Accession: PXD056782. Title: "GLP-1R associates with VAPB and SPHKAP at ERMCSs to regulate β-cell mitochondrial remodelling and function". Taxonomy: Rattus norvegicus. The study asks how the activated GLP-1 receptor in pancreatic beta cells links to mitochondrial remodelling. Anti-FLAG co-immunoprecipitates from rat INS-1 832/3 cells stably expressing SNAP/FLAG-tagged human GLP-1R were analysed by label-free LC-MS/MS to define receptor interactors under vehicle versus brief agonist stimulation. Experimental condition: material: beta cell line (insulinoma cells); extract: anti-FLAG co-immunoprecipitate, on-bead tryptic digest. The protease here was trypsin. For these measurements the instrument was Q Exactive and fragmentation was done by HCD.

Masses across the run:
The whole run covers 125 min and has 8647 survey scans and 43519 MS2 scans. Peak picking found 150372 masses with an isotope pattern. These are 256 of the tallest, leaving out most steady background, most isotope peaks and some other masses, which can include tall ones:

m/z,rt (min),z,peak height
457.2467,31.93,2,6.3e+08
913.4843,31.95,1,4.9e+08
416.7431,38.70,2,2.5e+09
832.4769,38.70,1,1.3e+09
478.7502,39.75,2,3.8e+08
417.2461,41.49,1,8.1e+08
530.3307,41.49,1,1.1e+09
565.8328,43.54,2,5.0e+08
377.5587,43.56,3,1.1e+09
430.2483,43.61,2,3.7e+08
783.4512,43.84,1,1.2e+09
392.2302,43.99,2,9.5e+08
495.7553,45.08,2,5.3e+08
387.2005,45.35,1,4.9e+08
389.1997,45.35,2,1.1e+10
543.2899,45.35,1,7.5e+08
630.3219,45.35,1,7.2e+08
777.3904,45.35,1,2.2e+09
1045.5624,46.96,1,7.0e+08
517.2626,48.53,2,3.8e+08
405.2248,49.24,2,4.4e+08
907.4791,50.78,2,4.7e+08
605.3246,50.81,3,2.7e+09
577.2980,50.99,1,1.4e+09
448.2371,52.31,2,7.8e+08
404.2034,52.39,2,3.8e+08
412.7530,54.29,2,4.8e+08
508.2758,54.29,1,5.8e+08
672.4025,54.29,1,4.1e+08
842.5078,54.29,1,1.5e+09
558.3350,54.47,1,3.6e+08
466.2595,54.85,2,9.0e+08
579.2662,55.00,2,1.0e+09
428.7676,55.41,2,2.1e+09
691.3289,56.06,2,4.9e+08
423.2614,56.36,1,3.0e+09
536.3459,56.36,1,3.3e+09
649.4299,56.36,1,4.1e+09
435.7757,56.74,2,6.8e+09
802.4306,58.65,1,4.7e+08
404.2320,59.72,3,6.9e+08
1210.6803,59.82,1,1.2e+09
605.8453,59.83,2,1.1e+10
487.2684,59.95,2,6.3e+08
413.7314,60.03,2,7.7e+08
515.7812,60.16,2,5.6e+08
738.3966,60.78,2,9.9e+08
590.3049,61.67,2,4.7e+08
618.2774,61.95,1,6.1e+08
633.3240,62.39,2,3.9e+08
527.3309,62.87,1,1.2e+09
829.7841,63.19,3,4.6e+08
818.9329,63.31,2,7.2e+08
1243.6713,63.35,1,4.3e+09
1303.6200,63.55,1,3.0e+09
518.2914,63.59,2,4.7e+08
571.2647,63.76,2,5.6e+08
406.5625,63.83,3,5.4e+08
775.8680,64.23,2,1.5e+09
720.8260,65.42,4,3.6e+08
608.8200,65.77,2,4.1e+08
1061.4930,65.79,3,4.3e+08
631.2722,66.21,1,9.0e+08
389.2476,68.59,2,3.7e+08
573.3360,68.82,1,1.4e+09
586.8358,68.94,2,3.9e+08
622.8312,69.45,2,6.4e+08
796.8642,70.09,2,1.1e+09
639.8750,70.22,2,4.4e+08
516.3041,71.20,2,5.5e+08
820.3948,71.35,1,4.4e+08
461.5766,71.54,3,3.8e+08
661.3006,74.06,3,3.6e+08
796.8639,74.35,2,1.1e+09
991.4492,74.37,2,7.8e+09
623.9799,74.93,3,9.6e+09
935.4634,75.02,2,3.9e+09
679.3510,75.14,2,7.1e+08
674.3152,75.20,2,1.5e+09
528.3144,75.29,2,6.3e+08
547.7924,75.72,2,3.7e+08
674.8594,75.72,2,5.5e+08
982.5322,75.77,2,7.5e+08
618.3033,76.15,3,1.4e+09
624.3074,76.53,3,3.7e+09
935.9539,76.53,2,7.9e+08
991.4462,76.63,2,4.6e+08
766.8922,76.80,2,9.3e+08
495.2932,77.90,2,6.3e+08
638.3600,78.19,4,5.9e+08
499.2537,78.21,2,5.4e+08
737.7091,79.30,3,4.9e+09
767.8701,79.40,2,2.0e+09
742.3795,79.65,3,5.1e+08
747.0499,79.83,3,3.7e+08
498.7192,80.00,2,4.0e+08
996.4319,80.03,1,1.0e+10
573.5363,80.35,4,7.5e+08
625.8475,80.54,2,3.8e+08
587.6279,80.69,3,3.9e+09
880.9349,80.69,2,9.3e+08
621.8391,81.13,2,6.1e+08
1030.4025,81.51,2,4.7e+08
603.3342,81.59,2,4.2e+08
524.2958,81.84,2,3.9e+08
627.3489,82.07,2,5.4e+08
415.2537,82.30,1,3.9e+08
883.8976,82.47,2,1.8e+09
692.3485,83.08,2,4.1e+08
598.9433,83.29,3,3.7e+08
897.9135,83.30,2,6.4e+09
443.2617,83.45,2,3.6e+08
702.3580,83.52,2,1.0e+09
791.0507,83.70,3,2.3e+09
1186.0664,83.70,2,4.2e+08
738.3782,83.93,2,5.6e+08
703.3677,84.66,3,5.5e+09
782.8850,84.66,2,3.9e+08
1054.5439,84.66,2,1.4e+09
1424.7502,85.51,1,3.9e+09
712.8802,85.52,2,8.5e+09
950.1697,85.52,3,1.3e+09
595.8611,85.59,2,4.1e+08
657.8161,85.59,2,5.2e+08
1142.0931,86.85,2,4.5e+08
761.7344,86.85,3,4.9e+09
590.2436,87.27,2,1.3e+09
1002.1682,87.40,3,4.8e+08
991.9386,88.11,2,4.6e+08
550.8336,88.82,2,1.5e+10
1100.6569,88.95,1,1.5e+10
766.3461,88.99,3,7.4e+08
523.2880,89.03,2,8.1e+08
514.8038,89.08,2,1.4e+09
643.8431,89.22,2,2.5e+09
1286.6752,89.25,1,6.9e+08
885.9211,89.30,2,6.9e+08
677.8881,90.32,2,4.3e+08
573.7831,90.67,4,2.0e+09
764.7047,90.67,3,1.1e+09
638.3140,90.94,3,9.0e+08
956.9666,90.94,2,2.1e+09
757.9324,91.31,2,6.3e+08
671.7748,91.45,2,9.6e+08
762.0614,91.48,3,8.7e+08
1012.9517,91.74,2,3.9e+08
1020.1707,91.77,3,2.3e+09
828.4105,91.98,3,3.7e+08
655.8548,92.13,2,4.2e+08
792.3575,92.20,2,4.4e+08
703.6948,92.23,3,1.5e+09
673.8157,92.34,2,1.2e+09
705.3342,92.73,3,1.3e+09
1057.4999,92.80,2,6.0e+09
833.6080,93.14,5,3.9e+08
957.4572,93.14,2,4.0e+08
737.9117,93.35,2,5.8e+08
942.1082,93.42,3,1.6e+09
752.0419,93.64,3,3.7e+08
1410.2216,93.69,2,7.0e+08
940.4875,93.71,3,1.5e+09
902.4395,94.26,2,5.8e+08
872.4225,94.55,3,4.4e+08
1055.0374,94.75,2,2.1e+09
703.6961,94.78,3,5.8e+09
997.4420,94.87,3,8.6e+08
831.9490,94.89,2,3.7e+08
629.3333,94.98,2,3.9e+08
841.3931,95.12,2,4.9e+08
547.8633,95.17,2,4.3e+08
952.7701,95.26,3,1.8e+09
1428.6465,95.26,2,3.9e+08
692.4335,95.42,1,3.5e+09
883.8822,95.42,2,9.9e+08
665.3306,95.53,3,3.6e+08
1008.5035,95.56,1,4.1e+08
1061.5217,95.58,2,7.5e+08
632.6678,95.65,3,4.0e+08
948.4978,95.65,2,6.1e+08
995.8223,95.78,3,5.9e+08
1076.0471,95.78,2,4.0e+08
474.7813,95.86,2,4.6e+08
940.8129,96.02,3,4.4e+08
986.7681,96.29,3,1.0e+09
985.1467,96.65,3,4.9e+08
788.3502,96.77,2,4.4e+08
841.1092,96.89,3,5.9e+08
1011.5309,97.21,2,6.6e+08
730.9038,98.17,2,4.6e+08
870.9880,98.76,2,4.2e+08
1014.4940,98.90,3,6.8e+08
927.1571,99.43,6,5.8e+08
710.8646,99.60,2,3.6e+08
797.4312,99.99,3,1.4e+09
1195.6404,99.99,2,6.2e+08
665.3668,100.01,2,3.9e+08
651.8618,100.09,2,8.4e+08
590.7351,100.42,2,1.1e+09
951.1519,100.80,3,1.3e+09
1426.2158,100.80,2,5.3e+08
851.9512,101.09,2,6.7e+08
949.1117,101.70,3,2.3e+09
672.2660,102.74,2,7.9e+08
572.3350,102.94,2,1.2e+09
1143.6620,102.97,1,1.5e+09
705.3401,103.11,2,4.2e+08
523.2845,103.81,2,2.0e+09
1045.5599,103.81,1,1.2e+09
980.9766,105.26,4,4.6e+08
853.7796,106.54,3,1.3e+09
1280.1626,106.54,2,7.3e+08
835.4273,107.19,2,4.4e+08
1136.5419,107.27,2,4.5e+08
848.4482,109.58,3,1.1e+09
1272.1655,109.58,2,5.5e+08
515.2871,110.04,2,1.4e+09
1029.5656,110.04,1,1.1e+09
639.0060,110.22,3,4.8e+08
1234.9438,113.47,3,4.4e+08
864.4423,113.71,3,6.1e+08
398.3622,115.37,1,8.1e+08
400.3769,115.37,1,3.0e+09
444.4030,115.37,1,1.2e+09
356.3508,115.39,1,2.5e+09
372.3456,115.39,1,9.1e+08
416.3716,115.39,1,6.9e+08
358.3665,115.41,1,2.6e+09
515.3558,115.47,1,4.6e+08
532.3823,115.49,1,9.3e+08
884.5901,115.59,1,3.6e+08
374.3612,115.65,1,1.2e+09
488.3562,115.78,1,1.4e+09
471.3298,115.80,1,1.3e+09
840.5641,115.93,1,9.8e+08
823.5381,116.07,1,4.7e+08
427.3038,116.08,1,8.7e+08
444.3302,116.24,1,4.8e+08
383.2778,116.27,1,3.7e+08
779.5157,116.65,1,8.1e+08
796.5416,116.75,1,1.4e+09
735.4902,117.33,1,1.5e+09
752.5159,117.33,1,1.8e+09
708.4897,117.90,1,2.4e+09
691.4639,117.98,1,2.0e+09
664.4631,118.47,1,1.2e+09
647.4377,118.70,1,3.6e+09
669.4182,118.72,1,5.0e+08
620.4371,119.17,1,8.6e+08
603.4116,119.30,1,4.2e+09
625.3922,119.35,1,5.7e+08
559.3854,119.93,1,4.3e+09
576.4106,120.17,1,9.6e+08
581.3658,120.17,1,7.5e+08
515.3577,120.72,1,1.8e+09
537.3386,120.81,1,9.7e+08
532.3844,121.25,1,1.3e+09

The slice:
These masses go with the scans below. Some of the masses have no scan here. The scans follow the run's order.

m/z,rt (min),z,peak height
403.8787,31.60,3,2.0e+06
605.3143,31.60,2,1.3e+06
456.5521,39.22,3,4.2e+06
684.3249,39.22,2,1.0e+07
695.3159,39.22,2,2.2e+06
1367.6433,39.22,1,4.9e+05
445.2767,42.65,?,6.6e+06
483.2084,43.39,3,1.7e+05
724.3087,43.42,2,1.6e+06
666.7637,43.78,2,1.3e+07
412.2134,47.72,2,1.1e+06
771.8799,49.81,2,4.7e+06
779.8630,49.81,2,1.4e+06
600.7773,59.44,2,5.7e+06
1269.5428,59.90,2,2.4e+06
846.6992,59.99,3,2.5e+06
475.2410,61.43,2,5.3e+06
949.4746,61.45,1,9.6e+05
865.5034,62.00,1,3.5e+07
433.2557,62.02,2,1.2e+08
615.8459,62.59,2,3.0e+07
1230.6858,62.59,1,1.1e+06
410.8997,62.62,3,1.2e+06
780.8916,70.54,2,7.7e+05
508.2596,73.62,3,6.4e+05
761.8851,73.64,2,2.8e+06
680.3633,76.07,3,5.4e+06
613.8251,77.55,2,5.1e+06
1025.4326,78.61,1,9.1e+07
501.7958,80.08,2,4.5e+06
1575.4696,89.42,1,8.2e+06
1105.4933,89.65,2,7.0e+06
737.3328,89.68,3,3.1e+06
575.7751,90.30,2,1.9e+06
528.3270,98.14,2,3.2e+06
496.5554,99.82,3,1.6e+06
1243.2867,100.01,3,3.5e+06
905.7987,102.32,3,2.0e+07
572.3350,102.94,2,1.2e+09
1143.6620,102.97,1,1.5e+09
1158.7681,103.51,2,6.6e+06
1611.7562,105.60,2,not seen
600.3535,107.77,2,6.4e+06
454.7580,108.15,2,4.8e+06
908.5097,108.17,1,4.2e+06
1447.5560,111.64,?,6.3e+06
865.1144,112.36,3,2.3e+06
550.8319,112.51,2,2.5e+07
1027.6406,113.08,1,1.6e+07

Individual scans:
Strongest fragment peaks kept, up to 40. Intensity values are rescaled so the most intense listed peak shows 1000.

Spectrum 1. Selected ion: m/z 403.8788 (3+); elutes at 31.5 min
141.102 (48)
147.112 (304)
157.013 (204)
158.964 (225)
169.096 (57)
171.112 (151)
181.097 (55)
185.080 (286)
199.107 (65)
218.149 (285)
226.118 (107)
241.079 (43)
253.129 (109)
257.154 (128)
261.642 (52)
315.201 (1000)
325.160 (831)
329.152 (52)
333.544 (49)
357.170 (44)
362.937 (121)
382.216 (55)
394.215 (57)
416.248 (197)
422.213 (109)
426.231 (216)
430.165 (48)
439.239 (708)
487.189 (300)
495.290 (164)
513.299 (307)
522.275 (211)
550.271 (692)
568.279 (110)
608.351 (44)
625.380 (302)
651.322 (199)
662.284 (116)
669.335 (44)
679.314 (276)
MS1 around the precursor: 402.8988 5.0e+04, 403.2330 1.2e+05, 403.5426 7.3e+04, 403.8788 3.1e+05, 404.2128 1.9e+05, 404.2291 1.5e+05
Peak identities:
147.11,y1
218.15,y2
315.20,y3
416.25,y4
513.30,y5
257.15,y5^2
568.28,b5
495.29,y5-H2O
325.16,b3-H2O
422.21,b4-H2O
550.27,b5-H2O
679.31,b6-H2O
141.10,int(PA-CO)
169.10,int(PA)
171.11,int(PT-CO)
181.10,int(PT-H2O)
199.11,int(PT)
226.12,int(PQ)
382.22,int(RPQ)
439.24,int(GRPQ)
Top hit: EGRPQEPTPAK
Confidence: 0.99
Other possibilities: none found

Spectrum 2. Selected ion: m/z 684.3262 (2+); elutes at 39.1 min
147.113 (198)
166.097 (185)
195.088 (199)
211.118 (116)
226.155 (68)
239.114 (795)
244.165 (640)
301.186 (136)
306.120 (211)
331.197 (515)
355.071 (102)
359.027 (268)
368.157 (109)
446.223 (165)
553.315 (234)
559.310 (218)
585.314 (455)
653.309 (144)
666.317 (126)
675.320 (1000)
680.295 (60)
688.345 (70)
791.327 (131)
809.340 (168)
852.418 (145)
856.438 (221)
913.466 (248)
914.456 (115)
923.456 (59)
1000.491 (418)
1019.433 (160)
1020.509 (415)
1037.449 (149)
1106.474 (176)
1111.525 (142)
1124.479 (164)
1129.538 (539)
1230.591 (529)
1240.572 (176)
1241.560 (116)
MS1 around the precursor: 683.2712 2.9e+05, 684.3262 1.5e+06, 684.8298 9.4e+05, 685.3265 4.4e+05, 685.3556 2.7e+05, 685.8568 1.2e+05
Peak identities:
147.11,y1
244.17,y2
331.20,y3
446.22,y4
559.31,y5
688.35,y6
856.44,y8
913.47,y9
1000.49,y10
1129.54,y11
1230.59,y12
239.11,b2
368.16,b3
680.30,b7
809.34,b8
1037.45,b10
1124.48,b11
226.16,y2-H2O
1111.53,y11-H2O
791.33,b8-H2O
1019.43,b10-H2O
1106.47,b11-H2O
211.12,a2
675.32,parent-H2O^2
Top hit: HTESGPAELDSPK
Confidence: 0.99
Other possibilities: none found

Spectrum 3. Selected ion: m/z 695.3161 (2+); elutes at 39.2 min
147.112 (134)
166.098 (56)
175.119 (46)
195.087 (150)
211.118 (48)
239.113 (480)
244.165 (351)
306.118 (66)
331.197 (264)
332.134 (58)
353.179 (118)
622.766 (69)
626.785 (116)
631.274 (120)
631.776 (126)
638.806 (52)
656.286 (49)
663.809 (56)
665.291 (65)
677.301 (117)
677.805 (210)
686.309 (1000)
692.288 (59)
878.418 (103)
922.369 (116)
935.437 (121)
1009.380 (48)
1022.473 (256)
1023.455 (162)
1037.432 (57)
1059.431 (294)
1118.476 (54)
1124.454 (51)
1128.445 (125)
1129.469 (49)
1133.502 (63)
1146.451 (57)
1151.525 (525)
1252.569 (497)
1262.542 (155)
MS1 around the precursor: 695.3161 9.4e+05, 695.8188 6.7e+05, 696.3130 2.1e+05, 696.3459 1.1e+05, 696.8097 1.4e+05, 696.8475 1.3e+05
Compared with scan 2, the neutral mass is about 21.98 Da heavier. Recurring here: that scan's b2, y1, y2 and y3. Moved by the same mass: scan 2's b10 to 1059.43, y8 to 878.42, y9 to 935.44, y10 to 1022.47, y11 to 1151.53.
Peak identities:
147.11,y1
244.17,y2
331.20,y3
878.42,y8
935.44,y9
1022.47,y10
1151.53,y11
1252.57,y12
626.79,y12^2
239.11,b2
1059.43,b10
1133.50,y11-H2O
1128.45,b11-H2O
211.12,a2
686.31,parent-H2O^2
Top hit: HTESGPAELDSPK + a sodium ion in place of a proton (+21.982 Da) (site open)
Confidence: 0.90
Other possibilities: none found

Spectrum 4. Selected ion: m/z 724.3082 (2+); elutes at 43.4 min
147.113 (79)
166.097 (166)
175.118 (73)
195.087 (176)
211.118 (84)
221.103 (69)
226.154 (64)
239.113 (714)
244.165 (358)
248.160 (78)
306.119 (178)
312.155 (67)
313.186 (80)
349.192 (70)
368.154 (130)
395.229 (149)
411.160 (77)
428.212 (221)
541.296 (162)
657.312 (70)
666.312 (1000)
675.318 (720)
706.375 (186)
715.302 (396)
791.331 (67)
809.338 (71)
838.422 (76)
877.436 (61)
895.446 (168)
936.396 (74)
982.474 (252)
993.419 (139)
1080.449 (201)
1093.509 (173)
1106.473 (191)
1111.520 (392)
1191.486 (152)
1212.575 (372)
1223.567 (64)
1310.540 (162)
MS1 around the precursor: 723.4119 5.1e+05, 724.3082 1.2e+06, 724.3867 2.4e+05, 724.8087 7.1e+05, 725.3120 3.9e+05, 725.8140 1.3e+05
Relative to scan 2, this peptide measures about 79.96 Da heavier. The peaks in common include that scan's b2, b3, b8, y1 and y2. Shifted by that mass: that scan's y3 to 411.16, y8 to 936.40, y9 to 993.42, y10 to 1080.45, y12 to 1310.54.
Peak identities:
147.11,y1
244.17,y2
411.16,y3
936.40,y8
993.42,y9
1080.45,y10
1310.54,y12
239.11,b2
368.15,b3
809.34,b8
226.15,y2-H2O
313.19,y3-H3PO4
428.21,y4-H3PO4
541.30,y5-H3PO4
838.42,y8-H3PO4
895.45,y9-H3PO4
982.47,y10-H3PO4
1111.52,y11-H3PO4
1191.49,y11-H2O
1212.58,y12-H3PO4
221.10,b2-H2O
791.33,b8-H2O
1106.47,b11-H3PO4
211.12,a2
675.32,parent-H3PO4^2
715.30,parent-H2O^2
Top hit: HTESGPAELDS[+79.9663]PK
Confidence: 0.99
Other possibilities: none found

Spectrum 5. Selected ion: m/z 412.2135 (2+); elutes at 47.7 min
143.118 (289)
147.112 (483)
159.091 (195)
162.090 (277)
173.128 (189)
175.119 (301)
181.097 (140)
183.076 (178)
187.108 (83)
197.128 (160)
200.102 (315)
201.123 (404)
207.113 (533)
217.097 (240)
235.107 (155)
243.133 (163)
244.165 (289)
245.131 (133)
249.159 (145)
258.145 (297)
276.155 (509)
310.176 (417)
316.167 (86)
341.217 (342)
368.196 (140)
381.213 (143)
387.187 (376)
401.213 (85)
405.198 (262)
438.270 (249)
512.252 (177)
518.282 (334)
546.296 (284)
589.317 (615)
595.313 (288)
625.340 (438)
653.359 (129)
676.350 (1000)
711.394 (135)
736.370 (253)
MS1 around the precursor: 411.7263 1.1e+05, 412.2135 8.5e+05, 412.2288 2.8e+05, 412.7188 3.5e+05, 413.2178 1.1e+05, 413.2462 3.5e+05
Peak identities:
147.11,y1
276.16,y2
405.20,y3
518.28,y4
589.32,y5
676.35,y6
235.11,b2
258.15,y2-H2O
387.19,y3-H2O
217.10,b2-H2O
207.11,a2
243.13,int(LE)
Top hit: FSALEEK
Confidence: 0.99
Other possibilities: none found

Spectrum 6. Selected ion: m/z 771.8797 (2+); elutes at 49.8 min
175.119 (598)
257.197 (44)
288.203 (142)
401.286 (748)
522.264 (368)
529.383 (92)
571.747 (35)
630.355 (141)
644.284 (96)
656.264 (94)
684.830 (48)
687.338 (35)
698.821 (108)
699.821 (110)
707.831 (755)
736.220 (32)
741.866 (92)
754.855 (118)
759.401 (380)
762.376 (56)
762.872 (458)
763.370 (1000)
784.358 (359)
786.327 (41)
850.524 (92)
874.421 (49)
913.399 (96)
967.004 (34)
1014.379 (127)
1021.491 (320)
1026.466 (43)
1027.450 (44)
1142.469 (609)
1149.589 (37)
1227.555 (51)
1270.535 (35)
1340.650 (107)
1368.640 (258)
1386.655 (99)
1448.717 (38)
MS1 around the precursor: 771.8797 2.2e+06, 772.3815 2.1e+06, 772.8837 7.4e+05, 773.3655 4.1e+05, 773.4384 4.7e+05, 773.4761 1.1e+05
Peak identities:
175.12,y1
288.20,y2
401.29,y3
630.36,y5
759.40,y6
874.42,y7
1021.49,y8
707.83,y11^2
257.20,b2
522.26,b4
784.36,b6
913.40,b7
1027.45,b8
1142.47,b9
1368.64,b11
684.83,b11^2
698.82,y11-H2O^2
1340.65,a11
762.87,parent-H2O^2
763.37,parent-NH3^2
Top hit: KKQDFDENDILR with a sodium ion in place of a proton (+21.982 Da) (unlocalised)
Confidence: 0.90
Other possibilities: none found

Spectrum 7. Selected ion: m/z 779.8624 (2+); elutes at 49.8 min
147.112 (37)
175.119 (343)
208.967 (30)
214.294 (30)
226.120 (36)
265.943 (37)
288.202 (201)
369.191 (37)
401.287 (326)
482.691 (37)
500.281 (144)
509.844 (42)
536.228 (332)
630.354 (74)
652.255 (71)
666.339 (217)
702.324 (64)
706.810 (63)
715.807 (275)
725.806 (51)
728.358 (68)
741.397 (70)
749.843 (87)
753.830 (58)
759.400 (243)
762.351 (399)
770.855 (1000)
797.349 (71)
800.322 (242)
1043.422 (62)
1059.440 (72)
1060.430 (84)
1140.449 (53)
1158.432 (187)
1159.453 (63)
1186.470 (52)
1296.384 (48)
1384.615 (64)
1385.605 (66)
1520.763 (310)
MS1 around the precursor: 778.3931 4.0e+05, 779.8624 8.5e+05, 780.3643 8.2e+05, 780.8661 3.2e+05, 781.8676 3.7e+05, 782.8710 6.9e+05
Relative to scan 6, this peptide measures about 15.97 Da heavier. Recurring here: that scan's y1, y2, y3, y5 and y6. Shifted by that mass, divided by the ion's charge: that scan's b6 to 800.32, b8 to 1043.42, b9 to 1158.43, b11 to 1384.62, y11^2 to 715.81.
Peak identities:
175.12,y1
288.20,y2
401.29,y3
630.35,y5
759.40,y6
1059.44,y8
715.81,y11^2
500.28,b4
800.32,b6
1043.42,b8
1158.43,b9
1384.62,b11
741.40,y6-H2O
706.81,y11-H2O^2
770.86,parent-H2O^2
Top hit: KKQDFDENDILR and a calcium ion in place of two protons (+37.947 Da), position not fixed by the fragments
Confidence: 0.90
Other possibilities: none found

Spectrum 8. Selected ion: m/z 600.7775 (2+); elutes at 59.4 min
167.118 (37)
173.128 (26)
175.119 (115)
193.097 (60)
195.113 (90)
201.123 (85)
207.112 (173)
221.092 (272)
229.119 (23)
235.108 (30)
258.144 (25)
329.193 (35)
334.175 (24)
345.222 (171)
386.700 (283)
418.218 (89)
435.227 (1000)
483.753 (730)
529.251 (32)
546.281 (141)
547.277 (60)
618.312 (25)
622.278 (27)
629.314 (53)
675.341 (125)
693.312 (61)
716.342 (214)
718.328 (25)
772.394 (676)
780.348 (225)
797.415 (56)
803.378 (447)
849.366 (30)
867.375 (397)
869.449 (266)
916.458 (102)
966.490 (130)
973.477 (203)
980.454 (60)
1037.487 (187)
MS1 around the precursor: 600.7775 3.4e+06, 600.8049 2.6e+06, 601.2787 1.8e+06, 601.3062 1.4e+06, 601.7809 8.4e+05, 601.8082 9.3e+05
Peak identities:
175.12,y1
418.22,y3
546.28,y4
693.31,y5
780.35,y6
867.38,y7
980.45,y8
1037.49,y9
221.09,b2
334.18,b3
529.25,y4-NH3
629.31,y5-CH4SO
716.34,y6-CH4SO
803.38,y7-CH4SO
849.37,y7-H2O
916.46,y8-CH4SO
973.48,y9-CH4SO
193.10,a2
258.14,int(GLS)
Top hit: YGLSSM[+15.9949]QGWR
Confidence: 0.99
Other possibilities: none found

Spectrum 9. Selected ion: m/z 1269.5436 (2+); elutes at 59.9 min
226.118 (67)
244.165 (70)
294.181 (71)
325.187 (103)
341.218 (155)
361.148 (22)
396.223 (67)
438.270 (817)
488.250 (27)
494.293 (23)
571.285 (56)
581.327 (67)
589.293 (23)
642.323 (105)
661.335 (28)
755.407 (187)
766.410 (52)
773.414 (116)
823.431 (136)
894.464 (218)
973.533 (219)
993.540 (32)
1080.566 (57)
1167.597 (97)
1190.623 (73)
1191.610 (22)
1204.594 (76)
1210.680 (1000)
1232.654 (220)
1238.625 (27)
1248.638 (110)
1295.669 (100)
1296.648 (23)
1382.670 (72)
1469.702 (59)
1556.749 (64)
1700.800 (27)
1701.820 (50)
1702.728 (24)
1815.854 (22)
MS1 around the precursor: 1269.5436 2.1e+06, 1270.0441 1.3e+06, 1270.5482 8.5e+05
Peak identities:
294.18,y2
494.29,y4
581.33,y5
766.41,y7
823.43,y8
894.46,y9
993.54,y10
1080.57,y11
1167.60,y12
1238.63,y13
1295.67,y14
1382.67,y15
1469.70,y16
1556.75,y17
1700.80,y19
1815.85,y20
361.15,b3-H2O
Top hit: YSQDDNDGSSSSGASSVAGGQSTVFK
Confidence: 0.99
Other possibilities: none found

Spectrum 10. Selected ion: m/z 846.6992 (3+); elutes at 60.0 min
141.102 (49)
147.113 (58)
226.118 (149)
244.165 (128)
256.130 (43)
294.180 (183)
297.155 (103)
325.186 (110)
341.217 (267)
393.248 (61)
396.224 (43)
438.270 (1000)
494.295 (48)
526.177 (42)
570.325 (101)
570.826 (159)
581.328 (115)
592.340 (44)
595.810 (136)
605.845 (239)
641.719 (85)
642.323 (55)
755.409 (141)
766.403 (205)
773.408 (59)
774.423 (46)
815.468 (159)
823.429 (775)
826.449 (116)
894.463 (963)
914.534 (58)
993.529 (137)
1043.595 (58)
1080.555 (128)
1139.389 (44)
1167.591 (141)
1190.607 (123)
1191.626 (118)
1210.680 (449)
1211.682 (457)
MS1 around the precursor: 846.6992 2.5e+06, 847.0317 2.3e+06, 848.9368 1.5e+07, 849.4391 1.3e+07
Same neutral mass as scan 9, in a different charge state and at about the same time. Recurring here: that scan's y4, y5, y7, y8, y9, y10, y11 and y12.
Peak identities:
147.11,y1
294.18,y2
393.25,y3
494.30,y4
581.33,y5
766.40,y7
823.43,y8
894.46,y9
993.53,y10
1080.56,y11
1167.59,y12
Top hit: YSQDDNDGSSSSGASSVAGGQSTVFK
Confidence: 0.90
Other possibilities: none found

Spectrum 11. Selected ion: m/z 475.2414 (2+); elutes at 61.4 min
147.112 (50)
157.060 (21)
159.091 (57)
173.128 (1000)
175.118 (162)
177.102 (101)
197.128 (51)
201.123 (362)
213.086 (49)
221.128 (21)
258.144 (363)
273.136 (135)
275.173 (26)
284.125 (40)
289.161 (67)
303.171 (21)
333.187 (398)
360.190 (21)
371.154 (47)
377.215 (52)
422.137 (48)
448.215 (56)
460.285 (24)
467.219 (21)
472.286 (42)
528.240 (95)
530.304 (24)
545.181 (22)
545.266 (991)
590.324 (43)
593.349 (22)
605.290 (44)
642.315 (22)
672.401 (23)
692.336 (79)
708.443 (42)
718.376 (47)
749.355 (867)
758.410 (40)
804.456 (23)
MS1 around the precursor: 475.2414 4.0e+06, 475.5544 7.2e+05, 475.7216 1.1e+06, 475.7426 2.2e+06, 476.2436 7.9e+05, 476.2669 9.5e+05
Peak identities:
175.12,y1
333.19,y3
448.22,y4
545.27,y5
273.14,y5^2
692.34,y6
749.36,y7
201.12,b2
258.14,b3
528.24,y5-NH3
173.13,a2
213.09,int(PD)
284.13,int(PDA)
371.15,int(PDAS)
Top hit: SLGFPDASR
Confidence: 0.99
Other possibilities: none found

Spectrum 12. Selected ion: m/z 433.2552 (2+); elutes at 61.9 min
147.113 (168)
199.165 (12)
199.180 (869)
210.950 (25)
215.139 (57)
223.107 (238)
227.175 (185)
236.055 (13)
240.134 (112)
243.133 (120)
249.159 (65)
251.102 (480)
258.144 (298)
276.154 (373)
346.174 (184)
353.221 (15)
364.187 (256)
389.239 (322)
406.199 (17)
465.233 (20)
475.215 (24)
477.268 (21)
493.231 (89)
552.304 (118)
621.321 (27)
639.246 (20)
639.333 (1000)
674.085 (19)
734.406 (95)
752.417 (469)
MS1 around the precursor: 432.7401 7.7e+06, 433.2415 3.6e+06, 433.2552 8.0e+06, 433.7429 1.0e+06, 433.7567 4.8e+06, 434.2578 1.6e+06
Peak identities:
147.11,y1
276.15,y2
389.24,y3
552.30,y4
639.33,y5
752.42,y6
227.18,b2
477.27,b4
258.14,y2-H2O
621.32,y5-H2O
734.41,y6-H2O
199.18,a2
215.14,int(LE-CO)
223.11,int(SY-CO)
243.13,int(LE)
251.10,int(SY)
346.17,int(LSY-H2O)
364.19,int(LSY)
406.20,int(YLE)
493.23,int(SYLE)
Top hit: LLSYLEK
Confidence: 0.99
Other possibilities: none found

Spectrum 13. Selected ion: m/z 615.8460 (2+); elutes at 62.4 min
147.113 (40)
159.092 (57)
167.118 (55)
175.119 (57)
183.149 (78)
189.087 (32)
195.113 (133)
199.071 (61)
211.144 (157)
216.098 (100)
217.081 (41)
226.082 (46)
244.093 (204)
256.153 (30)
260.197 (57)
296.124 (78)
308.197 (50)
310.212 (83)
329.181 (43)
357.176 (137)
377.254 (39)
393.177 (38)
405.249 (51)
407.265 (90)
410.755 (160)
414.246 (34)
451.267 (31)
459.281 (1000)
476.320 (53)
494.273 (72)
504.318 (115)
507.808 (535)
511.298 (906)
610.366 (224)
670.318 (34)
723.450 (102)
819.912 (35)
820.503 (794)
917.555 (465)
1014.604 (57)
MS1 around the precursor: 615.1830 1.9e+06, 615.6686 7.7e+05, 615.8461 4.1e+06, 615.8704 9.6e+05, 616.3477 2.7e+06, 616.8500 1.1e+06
Peak identities:
175.12,y1
414.25,y4
511.30,y5
610.37,y6
723.45,y7
820.50,y8
410.76,y8^2
917.56,y9
459.28,y9^2
1014.60,y10
507.81,y10^2
217.08,b2
494.27,y5-NH3
199.07,b2-H2O
296.12,b3-H2O
393.18,b4-H2O
189.09,a2
167.12,int(PP-CO)
183.15,int(PL-CO)
195.11,int(PP)
211.14,int(PL)
308.20,int(PPL)
310.21,int(PLV)
405.25,int(PPPL)
407.27,int(PPLV)
504.32,int(PPPLV)
Top hit: ESPPPLVPPAAR
Confidence: 0.99
Other possibilities: none found

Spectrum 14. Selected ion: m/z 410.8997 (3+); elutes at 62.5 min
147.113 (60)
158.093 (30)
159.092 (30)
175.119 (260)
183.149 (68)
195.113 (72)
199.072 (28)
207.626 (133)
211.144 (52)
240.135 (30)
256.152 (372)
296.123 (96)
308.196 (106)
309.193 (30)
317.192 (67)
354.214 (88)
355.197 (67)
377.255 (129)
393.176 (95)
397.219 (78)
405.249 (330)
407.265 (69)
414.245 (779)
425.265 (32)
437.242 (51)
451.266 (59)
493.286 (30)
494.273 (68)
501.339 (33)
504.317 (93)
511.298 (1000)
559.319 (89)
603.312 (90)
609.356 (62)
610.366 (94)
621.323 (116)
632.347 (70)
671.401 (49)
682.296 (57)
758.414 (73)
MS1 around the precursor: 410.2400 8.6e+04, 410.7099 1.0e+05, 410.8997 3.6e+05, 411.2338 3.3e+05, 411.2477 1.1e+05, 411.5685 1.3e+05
The same neutral mass as scan 13, in a different charge state and at about the same time. Shared peaks include that scan's y1, y4, y5 and y6.
Peak identities:
175.12,y1
317.19,y3
414.25,y4
207.63,y4^2
511.30,y5
256.15,y5^2
610.37,y6
621.32,b6
158.09,y1-NH3
397.22,y4-NH3
494.27,y5-NH3
199.07,b2-H2O
296.12,b3-H2O
393.18,b4-H2O
603.31,b6-H2O
183.15,int(PL-CO)
195.11,int(PP)
211.14,int(PL)
240.14,int(PAA)
308.20,int(PPL)
405.25,int(PPPL)
407.27,int(PPLV)
504.32,int(PPPLV)
Top hit: ESPPPLVPPAAR
Confidence: 0.90
Other possibilities: none found

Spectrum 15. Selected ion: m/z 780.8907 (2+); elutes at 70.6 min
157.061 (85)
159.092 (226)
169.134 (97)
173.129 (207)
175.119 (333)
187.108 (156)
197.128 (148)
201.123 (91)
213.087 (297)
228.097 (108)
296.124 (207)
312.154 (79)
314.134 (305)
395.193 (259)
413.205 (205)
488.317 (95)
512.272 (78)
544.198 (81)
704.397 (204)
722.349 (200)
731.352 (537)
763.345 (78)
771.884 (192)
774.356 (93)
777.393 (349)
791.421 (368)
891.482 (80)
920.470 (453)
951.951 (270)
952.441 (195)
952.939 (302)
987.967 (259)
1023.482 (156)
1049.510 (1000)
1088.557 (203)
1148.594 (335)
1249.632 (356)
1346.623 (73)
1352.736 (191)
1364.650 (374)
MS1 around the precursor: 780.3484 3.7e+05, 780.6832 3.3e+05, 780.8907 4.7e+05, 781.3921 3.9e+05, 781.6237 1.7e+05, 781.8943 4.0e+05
Peak identities:
175.12,y1
488.32,y4
704.40,y6
791.42,y7
920.47,y8
1049.51,y9
1148.59,y10
1249.63,y11
1364.65,y12
731.35,y13^2
197.13,b2
312.15,b3
413.21,b4
512.27,b5
1346.62,y12-H2O
722.35,y13-H2O^2
395.19,b4-H2O
169.13,a2
771.88,parent-H2O^2
173.13,int(TV-CO)
201.12,int(TV)
213.09,int(PD)
296.12,int(PDT-H2O)
314.13,int(PDT)
Top hit: VPDTVEESSESILR
Confidence: 0.99
Other possibilities: none found

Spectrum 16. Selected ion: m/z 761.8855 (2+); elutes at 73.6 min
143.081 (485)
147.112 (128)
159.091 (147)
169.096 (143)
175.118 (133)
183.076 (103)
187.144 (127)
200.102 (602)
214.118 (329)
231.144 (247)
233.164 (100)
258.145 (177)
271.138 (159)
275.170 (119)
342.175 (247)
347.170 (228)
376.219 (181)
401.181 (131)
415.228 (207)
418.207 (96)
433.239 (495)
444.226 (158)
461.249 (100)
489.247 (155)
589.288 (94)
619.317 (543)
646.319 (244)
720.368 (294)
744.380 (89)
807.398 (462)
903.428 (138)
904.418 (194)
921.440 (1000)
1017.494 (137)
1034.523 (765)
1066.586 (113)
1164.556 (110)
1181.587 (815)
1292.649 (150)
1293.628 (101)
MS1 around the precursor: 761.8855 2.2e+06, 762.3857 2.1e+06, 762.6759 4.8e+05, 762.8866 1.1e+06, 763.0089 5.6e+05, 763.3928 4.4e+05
Peak identities:
147.11,y1
275.17,y2
376.22,y3
433.24,y4
619.32,y5
720.37,y6
807.40,y7
921.44,y8
1034.52,y9
1181.59,y10
143.08,b2
214.12,b3
342.18,b4
489.25,b5
258.15,y2-NH3
415.23,y4-H2O
903.43,y8-H2O
904.42,y8-NH3
1017.49,y9-NH3
1164.56,y10-NH3
646.32,y11-H2O^2
461.25,a5
200.10,int(AQ)
271.14,int(AAQ)
347.17,int(AQF)
418.21,int(AAQF)
159.09,W immonium
Top hit: AAAQFLNSTWGTQK
Confidence: 0.99
Other possibilities: none found

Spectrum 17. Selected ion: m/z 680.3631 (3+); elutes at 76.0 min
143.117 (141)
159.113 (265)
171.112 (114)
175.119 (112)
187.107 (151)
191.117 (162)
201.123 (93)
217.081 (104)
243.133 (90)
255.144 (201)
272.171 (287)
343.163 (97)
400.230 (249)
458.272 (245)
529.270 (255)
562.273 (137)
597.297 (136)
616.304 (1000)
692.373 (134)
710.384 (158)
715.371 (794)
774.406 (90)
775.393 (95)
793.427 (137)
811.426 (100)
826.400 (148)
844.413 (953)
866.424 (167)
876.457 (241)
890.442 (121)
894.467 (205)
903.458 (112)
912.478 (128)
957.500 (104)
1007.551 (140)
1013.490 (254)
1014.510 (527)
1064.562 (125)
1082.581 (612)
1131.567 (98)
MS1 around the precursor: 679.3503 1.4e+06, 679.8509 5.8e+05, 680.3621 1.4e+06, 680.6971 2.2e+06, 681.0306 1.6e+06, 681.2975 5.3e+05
Peak identities:
175.12,y1
272.17,y2
400.23,y3
529.27,y4
616.30,y5
715.37,y6
844.41,y7
957.50,y8
1014.51,y9
187.11,b2
597.30,b6
710.38,b7
811.43,b8
912.48,b9
1082.58,b11
255.14,y2-NH3
826.40,y7-H2O
692.37,b7-H2O
894.47,b9-H2O
1007.55,b10-H2O
1064.56,b11-H2O
159.11,a2
143.12,int(LG-CO)
171.11,int(LG)
201.12,int(SL)
217.08,int(SE)
243.13,int(IE)
Top hit: SVVSHSLTTLGIEVSEQPR
Confidence: 0.99
Other possibilities: none found

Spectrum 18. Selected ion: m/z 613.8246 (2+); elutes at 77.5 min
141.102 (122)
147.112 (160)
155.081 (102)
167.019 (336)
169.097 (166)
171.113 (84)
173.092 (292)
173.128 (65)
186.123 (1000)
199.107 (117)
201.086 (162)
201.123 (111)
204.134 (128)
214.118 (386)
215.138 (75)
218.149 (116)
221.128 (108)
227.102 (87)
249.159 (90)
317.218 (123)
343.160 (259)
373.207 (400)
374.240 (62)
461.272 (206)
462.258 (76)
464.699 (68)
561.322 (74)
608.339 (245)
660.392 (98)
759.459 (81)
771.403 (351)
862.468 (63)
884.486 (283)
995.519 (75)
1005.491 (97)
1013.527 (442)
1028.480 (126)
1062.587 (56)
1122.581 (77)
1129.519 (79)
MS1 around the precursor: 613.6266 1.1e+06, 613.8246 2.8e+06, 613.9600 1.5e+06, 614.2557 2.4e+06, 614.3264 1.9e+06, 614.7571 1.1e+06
Peak identities:
147.11,y1
218.15,y2
317.22,y3
374.24,y4
461.27,y5
608.34,y6
771.40,y7
884.49,y8
1013.53,y9
214.12,b2
343.16,b3
201.12,y2-NH3
995.52,y9-H2O
186.12,a2
171.11,int(VA)
Top hit: NVELYFSGVAK
Confidence: 0.99
Other possibilities: none found

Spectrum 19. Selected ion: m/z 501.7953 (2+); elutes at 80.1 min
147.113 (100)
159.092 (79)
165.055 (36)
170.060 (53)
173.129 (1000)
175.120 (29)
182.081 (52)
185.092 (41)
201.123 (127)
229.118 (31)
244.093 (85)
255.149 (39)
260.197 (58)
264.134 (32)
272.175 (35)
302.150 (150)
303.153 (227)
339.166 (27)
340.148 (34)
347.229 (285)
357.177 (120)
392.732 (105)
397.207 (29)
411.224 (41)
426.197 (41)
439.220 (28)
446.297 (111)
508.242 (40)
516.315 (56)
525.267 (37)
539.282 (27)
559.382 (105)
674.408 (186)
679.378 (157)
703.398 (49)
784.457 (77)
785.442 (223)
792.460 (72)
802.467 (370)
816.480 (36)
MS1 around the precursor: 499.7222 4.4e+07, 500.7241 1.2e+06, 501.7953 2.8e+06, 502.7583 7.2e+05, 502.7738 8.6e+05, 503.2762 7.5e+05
Peak identities:
147.11,y1
260.20,y2
347.23,y3
446.30,y4
559.38,y5
674.41,y6
802.47,y7
201.12,b2
784.46,y7-H2O
785.44,y7-NH3
392.73,y7-H2O^2
426.20,b4-H2O
539.28,b5-H2O
173.13,a2
229.12,int(DL)
244.09,int(QD)
357.18,int(IQD)
Top hit: SIQDLVSLK
Confidence: 0.99
Other possibilities: none found

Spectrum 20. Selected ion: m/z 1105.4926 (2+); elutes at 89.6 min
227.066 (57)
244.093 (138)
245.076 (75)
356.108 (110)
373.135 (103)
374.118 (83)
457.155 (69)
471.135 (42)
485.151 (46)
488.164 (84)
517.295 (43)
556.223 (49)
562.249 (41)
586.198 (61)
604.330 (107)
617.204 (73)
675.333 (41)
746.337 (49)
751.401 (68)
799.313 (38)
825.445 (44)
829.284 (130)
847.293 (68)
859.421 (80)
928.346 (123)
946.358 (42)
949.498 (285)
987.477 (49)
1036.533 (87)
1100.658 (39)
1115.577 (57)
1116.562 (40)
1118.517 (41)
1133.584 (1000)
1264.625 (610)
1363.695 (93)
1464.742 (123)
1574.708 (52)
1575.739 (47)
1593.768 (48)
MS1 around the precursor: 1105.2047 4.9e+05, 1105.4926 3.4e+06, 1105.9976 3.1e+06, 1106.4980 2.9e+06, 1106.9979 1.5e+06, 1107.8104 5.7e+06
Peak identities:
517.30,y4
604.33,y5
751.40,y6
949.50,y8
1036.53,y9
1133.58,y10
1264.63,y11
1363.70,y12
1464.74,y13
1593.77,y14
244.09,b2
373.14,b3
488.16,b4
617.20,b5
847.29,b7
946.36,b8
1115.58,y10-H2O
1116.56,y10-NH3
227.07,b2-NH3
356.11,b3-NH3
471.14,b4-NH3
829.28,b7-H2O
928.35,b8-H2O
245.08,int(ED)
374.12,int(EDE)
562.25,int(PTFSE)
675.33,int(PTFSEL)
Top hit: DQEDEETVMPSPTFSELQK
Confidence: 0.99
Other possibilities: none found

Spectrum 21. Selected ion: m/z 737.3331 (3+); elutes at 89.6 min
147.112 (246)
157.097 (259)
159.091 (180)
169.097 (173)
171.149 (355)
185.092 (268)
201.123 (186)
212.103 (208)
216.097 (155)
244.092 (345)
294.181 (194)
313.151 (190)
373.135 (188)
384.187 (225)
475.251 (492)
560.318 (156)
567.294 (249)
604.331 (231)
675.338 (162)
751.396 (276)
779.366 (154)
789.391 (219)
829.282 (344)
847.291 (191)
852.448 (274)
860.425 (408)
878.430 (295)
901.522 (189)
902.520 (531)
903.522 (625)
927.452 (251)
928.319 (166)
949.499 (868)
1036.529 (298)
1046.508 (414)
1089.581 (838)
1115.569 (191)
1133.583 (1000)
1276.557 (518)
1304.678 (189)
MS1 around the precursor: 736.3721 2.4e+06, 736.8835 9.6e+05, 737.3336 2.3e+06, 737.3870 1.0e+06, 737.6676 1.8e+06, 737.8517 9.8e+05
Same neutral mass as scan 20, in a different charge state and at about the same time. The peaks in common include scan 20's b2, b3, b7, y5, y6, y8, y9 and y10.
Peak identities:
147.11,y1
604.33,y5
751.40,y6
852.45,y7
949.50,y8
475.25,y8^2
1036.53,y9
1133.58,y10
567.29,y10^2
244.09,b2
373.14,b3
847.29,b7
1115.57,y10-H2O
829.28,b7-H2O
216.10,a2
157.10,int(PS-CO)
185.09,int(PS)
201.12,int(TV)
675.34,int(PTFSEL)
Top hit: DQEDEETVMPSPTFSELQK
Confidence: 0.99
Other possibilities: none found
Likely co-fragmented peptide: VVDDWANDGWGLK [z=2] - y5 560.32, y7 789.39, y8 860.43, y9 1046.51, y11 1276.56

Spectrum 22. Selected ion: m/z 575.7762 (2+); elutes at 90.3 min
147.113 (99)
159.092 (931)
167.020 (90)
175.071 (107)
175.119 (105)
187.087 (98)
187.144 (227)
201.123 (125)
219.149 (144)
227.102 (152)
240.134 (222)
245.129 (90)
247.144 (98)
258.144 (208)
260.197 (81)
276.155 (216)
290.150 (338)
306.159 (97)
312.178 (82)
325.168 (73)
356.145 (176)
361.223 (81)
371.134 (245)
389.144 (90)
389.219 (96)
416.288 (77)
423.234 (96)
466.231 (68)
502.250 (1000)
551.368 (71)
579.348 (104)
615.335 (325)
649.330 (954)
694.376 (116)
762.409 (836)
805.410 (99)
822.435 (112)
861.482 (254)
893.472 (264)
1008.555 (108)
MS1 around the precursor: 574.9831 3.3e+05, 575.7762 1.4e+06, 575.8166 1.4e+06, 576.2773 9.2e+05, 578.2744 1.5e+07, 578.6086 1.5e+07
Peak identities:
147.11,y1
276.16,y2
502.25,y4
615.34,y5
762.41,y6
389.14,b3
258.14,y2-H2O
466.23,y7-NH3^2
371.13,b3-H2O
175.07,a2
227.10,int(PE)
356.15,int(PEE)
159.09,W immonium
Top hit: DSWFLPEEK
Confidence: 0.99
Other possibilities: none found

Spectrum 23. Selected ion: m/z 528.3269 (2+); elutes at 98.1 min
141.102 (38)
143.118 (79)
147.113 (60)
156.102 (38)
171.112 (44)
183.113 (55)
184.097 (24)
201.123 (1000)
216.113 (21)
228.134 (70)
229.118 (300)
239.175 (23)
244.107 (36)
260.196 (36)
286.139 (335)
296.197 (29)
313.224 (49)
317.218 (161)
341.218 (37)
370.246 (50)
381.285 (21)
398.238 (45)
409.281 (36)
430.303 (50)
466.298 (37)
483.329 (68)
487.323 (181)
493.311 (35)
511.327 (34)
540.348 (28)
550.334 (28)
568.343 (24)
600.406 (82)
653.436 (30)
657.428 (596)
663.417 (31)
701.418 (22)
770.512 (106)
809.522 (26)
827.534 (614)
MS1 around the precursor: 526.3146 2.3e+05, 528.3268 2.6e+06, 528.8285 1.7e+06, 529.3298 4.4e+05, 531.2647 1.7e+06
Peak identities:
147.11,y1
260.20,y2
317.22,y3
430.30,y4
487.32,y5
600.41,y6
657.43,y7
770.51,y8
827.53,y9
229.12,b2
286.14,b3
201.12,a2
143.12,int(LG-CO)
171.11,int(LG)
228.13,int(GLG)
341.22,int(LGLG)
Top hit: DLGLGLGLGLK
Confidence: 0.99
Other possibilities: none found

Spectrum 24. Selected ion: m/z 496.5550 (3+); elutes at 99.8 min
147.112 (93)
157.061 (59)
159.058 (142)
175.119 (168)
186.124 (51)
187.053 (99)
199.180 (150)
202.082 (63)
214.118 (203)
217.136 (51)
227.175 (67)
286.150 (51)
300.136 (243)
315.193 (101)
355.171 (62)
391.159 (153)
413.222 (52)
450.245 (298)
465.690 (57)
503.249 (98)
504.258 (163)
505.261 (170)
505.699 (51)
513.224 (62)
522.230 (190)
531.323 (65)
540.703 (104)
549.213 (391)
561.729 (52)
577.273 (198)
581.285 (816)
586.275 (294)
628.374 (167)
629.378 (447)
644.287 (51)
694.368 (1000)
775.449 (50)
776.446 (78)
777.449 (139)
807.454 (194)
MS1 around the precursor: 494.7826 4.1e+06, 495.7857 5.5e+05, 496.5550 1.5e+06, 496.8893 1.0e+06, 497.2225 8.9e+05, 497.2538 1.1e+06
Peak identities: none
Top hit: unknown

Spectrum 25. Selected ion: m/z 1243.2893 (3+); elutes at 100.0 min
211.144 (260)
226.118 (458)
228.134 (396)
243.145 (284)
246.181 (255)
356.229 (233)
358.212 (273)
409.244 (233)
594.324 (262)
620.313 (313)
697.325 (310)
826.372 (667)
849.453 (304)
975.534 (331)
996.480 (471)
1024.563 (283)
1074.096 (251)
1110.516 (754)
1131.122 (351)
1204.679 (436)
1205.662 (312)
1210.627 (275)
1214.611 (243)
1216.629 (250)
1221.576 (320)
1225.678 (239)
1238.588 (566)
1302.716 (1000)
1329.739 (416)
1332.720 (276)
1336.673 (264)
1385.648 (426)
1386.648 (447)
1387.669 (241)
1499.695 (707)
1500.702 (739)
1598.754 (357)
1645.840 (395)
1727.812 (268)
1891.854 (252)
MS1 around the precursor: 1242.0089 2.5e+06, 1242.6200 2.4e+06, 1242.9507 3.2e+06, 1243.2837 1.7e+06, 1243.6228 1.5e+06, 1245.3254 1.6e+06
Peak identities: none
Top hit: unassigned

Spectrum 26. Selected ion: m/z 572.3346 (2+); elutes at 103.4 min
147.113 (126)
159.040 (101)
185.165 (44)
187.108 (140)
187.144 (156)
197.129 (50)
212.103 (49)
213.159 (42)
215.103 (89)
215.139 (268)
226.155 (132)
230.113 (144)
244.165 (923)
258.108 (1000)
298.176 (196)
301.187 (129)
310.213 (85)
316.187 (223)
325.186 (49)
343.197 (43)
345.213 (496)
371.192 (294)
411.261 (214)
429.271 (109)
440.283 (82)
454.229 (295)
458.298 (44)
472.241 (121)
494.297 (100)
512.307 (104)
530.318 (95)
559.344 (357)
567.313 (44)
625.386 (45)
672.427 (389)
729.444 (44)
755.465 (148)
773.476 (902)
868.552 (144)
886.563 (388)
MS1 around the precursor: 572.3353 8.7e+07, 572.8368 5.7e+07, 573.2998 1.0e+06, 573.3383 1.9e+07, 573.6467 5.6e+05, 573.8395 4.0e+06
Peak identities:
147.11,y1
244.17,y2
345.21,y3
458.30,y4
559.34,y5
672.43,y6
773.48,y7
886.56,y8
159.04,b1
258.11,b2
371.19,b3
472.24,b4
226.16,y2-H2O
440.28,y4-H2O
755.47,y7-H2O
868.55,y8-H2O
454.23,b4-H2O
567.31,b5-H2O
230.11,a2
343.20,a3
185.17,int(VL-CO)
187.14,int(LT-CO)
197.13,int(LT-H2O)
213.16,int(VL)
215.14,int(LT)
298.18,int(TIT-H2O)
316.19,int(TIT)
429.27,int(LTIT)
Top hit: [+43.0058]-DVLTITLTPK
Confidence: 0.90
Other possibilities: none found

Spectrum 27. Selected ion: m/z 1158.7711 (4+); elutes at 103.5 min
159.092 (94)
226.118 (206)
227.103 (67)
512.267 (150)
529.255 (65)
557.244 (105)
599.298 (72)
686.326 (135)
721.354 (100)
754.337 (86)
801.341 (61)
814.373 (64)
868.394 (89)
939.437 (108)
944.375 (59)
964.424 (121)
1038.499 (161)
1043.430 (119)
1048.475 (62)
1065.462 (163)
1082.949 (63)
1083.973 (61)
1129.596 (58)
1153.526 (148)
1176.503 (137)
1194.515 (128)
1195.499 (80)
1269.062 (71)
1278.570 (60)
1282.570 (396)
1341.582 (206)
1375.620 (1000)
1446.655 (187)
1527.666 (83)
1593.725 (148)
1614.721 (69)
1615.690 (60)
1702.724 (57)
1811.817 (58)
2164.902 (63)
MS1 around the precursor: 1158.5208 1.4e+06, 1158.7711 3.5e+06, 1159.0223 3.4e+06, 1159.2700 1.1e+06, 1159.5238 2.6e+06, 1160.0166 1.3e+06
Peak identities:
512.27,y4
599.30,y5
686.33,y6
801.34,y7
964.42,y8
1065.46,y9
1194.52,y10
1341.58,y11
1527.67,y12
1614.72,y13
2164.90,y18
1082.95,y18^2
557.24,b4
868.39,b7
939.44,b8
1038.50,b9
1153.53,b10
1282.57,b11
754.34,b13^2
1048.48,b18^2
1083.97,b19^2
1176.50,y10-H2O
529.26,a4
226.12,int(PQ)
227.10,int(EP)
159.09,W immonium
Top hit: YQQHPVDAVDEPQMLTNEALSVFDSNSSWFETYDSSPMHK picked at isotope +2
Confidence: 0.98
Other possibilities: none found

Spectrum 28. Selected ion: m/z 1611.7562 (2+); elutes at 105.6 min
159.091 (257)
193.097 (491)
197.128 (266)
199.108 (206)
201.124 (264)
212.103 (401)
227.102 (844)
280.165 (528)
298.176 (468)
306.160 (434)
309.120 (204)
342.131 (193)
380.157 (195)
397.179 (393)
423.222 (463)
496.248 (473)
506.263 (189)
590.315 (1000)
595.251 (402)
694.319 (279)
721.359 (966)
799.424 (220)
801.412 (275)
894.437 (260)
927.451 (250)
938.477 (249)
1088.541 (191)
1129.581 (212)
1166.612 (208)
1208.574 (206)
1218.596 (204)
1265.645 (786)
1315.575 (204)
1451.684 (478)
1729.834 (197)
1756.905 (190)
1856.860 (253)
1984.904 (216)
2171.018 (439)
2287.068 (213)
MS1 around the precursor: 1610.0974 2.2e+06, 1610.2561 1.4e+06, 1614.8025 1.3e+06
Peak identities:
306.16,y2
595.25,y5
694.32,y6
894.44,y8
1208.57,y11
1451.68,y13
1856.86,y16
1984.90,y17
2171.02,y18
212.10,b2
397.18,b4
496.25,b5
938.48,b9
309.12,b3-NH3
380.16,b4-NH3
159.09,W immonium
Top hit: NPNAVVTLENWQFEEWGSQVTVVSSDMR
Confidence: 0.90
Other possibilities: none found

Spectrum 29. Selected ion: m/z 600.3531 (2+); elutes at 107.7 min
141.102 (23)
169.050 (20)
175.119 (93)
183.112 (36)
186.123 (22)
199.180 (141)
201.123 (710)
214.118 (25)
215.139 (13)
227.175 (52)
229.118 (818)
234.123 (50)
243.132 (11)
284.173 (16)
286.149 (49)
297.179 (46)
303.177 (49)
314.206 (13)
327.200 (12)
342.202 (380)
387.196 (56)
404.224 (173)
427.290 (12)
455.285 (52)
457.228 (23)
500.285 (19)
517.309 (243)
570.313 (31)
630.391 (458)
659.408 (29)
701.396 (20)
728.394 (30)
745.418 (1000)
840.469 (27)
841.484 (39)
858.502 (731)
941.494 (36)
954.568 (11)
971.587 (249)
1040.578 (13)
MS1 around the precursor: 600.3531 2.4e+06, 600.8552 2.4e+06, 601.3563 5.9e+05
Peak identities:
175.12,y1
303.18,y2
404.22,y3
517.31,y4
630.39,y5
745.42,y6
858.50,y7
971.59,y8
229.12,b2
342.20,b3
455.29,b4
570.31,b5
286.15,y2-NH3
387.20,y3-NH3
500.29,y4-NH3
728.39,y6-NH3
841.48,y7-NH3
954.57,y8-NH3
201.12,a2
314.21,a3
427.29,a4
199.18,int(LL-CO)
215.14,int(LT)
227.18,int(LL)
Top hit: DLLIDILTQR
Confidence: 0.99
Other possibilities: none found

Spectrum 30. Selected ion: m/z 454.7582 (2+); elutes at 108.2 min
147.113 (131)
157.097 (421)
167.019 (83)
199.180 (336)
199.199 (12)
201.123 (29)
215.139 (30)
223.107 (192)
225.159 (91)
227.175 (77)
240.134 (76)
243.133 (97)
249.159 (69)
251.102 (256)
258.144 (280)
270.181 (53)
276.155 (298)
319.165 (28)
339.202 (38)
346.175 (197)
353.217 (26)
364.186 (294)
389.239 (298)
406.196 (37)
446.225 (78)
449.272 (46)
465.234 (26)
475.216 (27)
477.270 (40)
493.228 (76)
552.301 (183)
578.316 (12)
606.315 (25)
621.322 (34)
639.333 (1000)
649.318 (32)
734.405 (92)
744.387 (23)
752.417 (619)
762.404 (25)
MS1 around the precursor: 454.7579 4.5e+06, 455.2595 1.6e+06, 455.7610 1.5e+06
Relative to scan 12, the neutral mass is about 43.01 Da heavier. The peaks in common include that scan's y1, y2, y3, y4, y5 and y6. Moved by the same mass: that scan's b2 to 270.18.
Peak identities:
147.11,y1
276.16,y2
389.24,y3
552.30,y4
639.33,y5
752.42,y6
157.10,b1
270.18,b2
762.40,b6
258.14,y2-H2O
621.32,y5-H2O
734.41,y6-H2O
339.20,b3-H2O
744.39,b6-H2O
201.12,int(LS)
215.14,int(LE-CO)
223.11,int(SY-CO)
243.13,int(LE)
251.10,int(SY)
346.18,int(LSY-H2O)
364.19,int(LSY)
406.20,int(YLE)
477.27,int(LSYL)
493.23,int(SYLE)
Top hit: [+43.0058]-LLSYLEK
Confidence: 0.85
Other possibilities: another sequence or form (prob. 0.15)

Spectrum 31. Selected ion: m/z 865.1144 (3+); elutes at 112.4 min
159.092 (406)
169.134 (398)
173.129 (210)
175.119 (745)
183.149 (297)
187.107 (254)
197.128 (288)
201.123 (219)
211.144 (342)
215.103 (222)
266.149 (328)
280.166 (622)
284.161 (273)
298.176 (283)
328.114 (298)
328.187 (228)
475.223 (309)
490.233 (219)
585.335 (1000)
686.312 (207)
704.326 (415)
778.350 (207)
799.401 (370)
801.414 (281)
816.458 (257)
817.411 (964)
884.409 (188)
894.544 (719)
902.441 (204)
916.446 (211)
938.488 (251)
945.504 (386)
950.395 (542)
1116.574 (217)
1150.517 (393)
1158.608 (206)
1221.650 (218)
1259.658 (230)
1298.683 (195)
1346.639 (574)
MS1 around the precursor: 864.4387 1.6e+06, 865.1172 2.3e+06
Peak identities:
175.12,y1
585.34,y5
894.54,y8
1221.65,y11
284.16,y5-H2O^2
328.11,int(DPN[+0.9840])
Top hit: VLLSICSLLCDPN[+0.9840]PDDPLVPEIAR
Confidence: 0.55
Other possibilities: VLLSICSLLCDPNPDDPLVPEIAR picked at isotope +1 (prob. 0.05); YSSQLSQVQSLITNVESQLAEIR (prob. 0.05); another sequence or form (prob. 0.35)

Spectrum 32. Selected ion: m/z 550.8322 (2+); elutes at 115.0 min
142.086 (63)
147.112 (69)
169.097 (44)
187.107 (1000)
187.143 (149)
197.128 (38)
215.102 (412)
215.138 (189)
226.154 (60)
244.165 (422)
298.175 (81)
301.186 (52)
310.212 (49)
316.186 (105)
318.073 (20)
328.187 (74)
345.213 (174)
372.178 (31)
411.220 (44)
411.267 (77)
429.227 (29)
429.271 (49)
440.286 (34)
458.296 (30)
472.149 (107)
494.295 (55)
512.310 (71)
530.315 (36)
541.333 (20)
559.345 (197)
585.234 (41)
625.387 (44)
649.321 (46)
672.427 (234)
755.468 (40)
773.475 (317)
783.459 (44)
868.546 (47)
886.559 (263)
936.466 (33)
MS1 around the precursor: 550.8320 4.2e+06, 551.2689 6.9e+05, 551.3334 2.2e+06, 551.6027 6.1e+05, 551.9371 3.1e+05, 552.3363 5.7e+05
Relative to scan 26, this peptide measures about 43.00 Da lighter. The peaks in common include that scan's y1, y2, y3, y4, y5, y6, y7 and y8. Shifted by that mass: that scan's b2 to 215.10, b3 to 328.19.
Peak identities:
147.11,y1
244.17,y2
345.21,y3
458.30,y4
559.35,y5
672.43,y6
773.48,y7
886.56,y8
215.10,b2
328.19,b3
226.15,y2-H2O
440.29,y4-H2O
541.33,y5-H2O
755.47,y7-H2O
868.55,y8-H2O
411.22,b4-H2O
187.11,a2
187.14,int(LT-CO)
197.13,int(LT-H2O)
215.14,int(LT)
298.18,int(TIT-H2O)
316.19,int(TIT)
429.27,int(LTIT)
Top hit: DVLTITLTPK
Confidence: 0.99
Other possibilities: none found

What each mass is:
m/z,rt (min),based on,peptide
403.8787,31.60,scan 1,EGRPQEPTPAK
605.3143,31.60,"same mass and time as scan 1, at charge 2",EGRPQEPTPAK
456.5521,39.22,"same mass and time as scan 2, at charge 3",HTESGPAELDSPK
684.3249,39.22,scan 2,HTESGPAELDSPK
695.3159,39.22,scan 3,"HTESGPAELDSPK, carrying a sodium ion in place of a proton (+21.982 Da) at an undetermined site"
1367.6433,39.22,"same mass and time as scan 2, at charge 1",HTESGPAELDSPK
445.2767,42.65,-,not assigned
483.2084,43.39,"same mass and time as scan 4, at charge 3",HTESGPAELDS[+79.9663]PK
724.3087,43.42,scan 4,HTESGPAELDS[+79.9663]PK
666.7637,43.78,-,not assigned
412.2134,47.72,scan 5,FSALEEK
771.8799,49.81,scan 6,"KKQDFDENDILR and a sodium ion in place of a proton (+21.982 Da), position not fixed by the fragments"
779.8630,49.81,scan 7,"KKQDFDENDILR plus a calcium ion in place of two protons (+37.947 Da), site not determined"
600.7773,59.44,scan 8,YGLSSM[+15.9949]QGWR
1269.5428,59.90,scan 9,YSQDDNDGSSSSGASSVAGGQSTVFK
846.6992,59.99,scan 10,YSQDDNDGSSSSGASSVAGGQSTVFK
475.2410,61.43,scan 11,SLGFPDASR
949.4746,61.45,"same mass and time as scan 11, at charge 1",SLGFPDASR
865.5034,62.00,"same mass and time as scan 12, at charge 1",LLSYLEK
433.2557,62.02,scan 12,LLSYLEK
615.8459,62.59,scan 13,ESPPPLVPPAAR
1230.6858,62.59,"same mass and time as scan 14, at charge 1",ESPPPLVPPAAR
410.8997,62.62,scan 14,ESPPPLVPPAAR
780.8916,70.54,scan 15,VPDTVEESSESILR
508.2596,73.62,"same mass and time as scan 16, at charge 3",AAAQFLNSTWGTQK
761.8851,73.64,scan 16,AAAQFLNSTWGTQK
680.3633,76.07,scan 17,SVVSHSLTTLGIEVSEQPR
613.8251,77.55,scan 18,NVELYFSGVAK
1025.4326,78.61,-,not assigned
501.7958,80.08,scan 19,SIQDLVSLK
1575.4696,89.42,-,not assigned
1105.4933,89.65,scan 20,DQEDEETVMPSPTFSELQK
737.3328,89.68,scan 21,DQEDEETVMPSPTFSELQK
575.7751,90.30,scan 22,DSWFLPEEK
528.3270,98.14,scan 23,DLGLGLGLGLK
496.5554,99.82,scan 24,not assigned
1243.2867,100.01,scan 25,not assigned
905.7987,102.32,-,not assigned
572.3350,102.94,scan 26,[+43.0058]-DVLTITLTPK
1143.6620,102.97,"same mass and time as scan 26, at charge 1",[+43.0058]-DVLTITLTPK
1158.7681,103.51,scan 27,YQQHPVDAVDEPQMLTNEALSVFDSNSSWFETYDSSPMHK picked at isotope +2
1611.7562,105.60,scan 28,NPNAVVTLENWQFEEWGSQVTVVSSDMR
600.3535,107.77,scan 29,DLLIDILTQR
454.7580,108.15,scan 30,[+43.0058]-LLSYLEK
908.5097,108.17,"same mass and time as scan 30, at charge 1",[+43.0058]-LLSYLEK
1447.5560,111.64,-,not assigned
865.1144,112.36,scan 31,VLLSICSLLCDPN[+0.9840]PDDPLVPEIAR (uncertain)
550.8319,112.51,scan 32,DVLTITLTPK
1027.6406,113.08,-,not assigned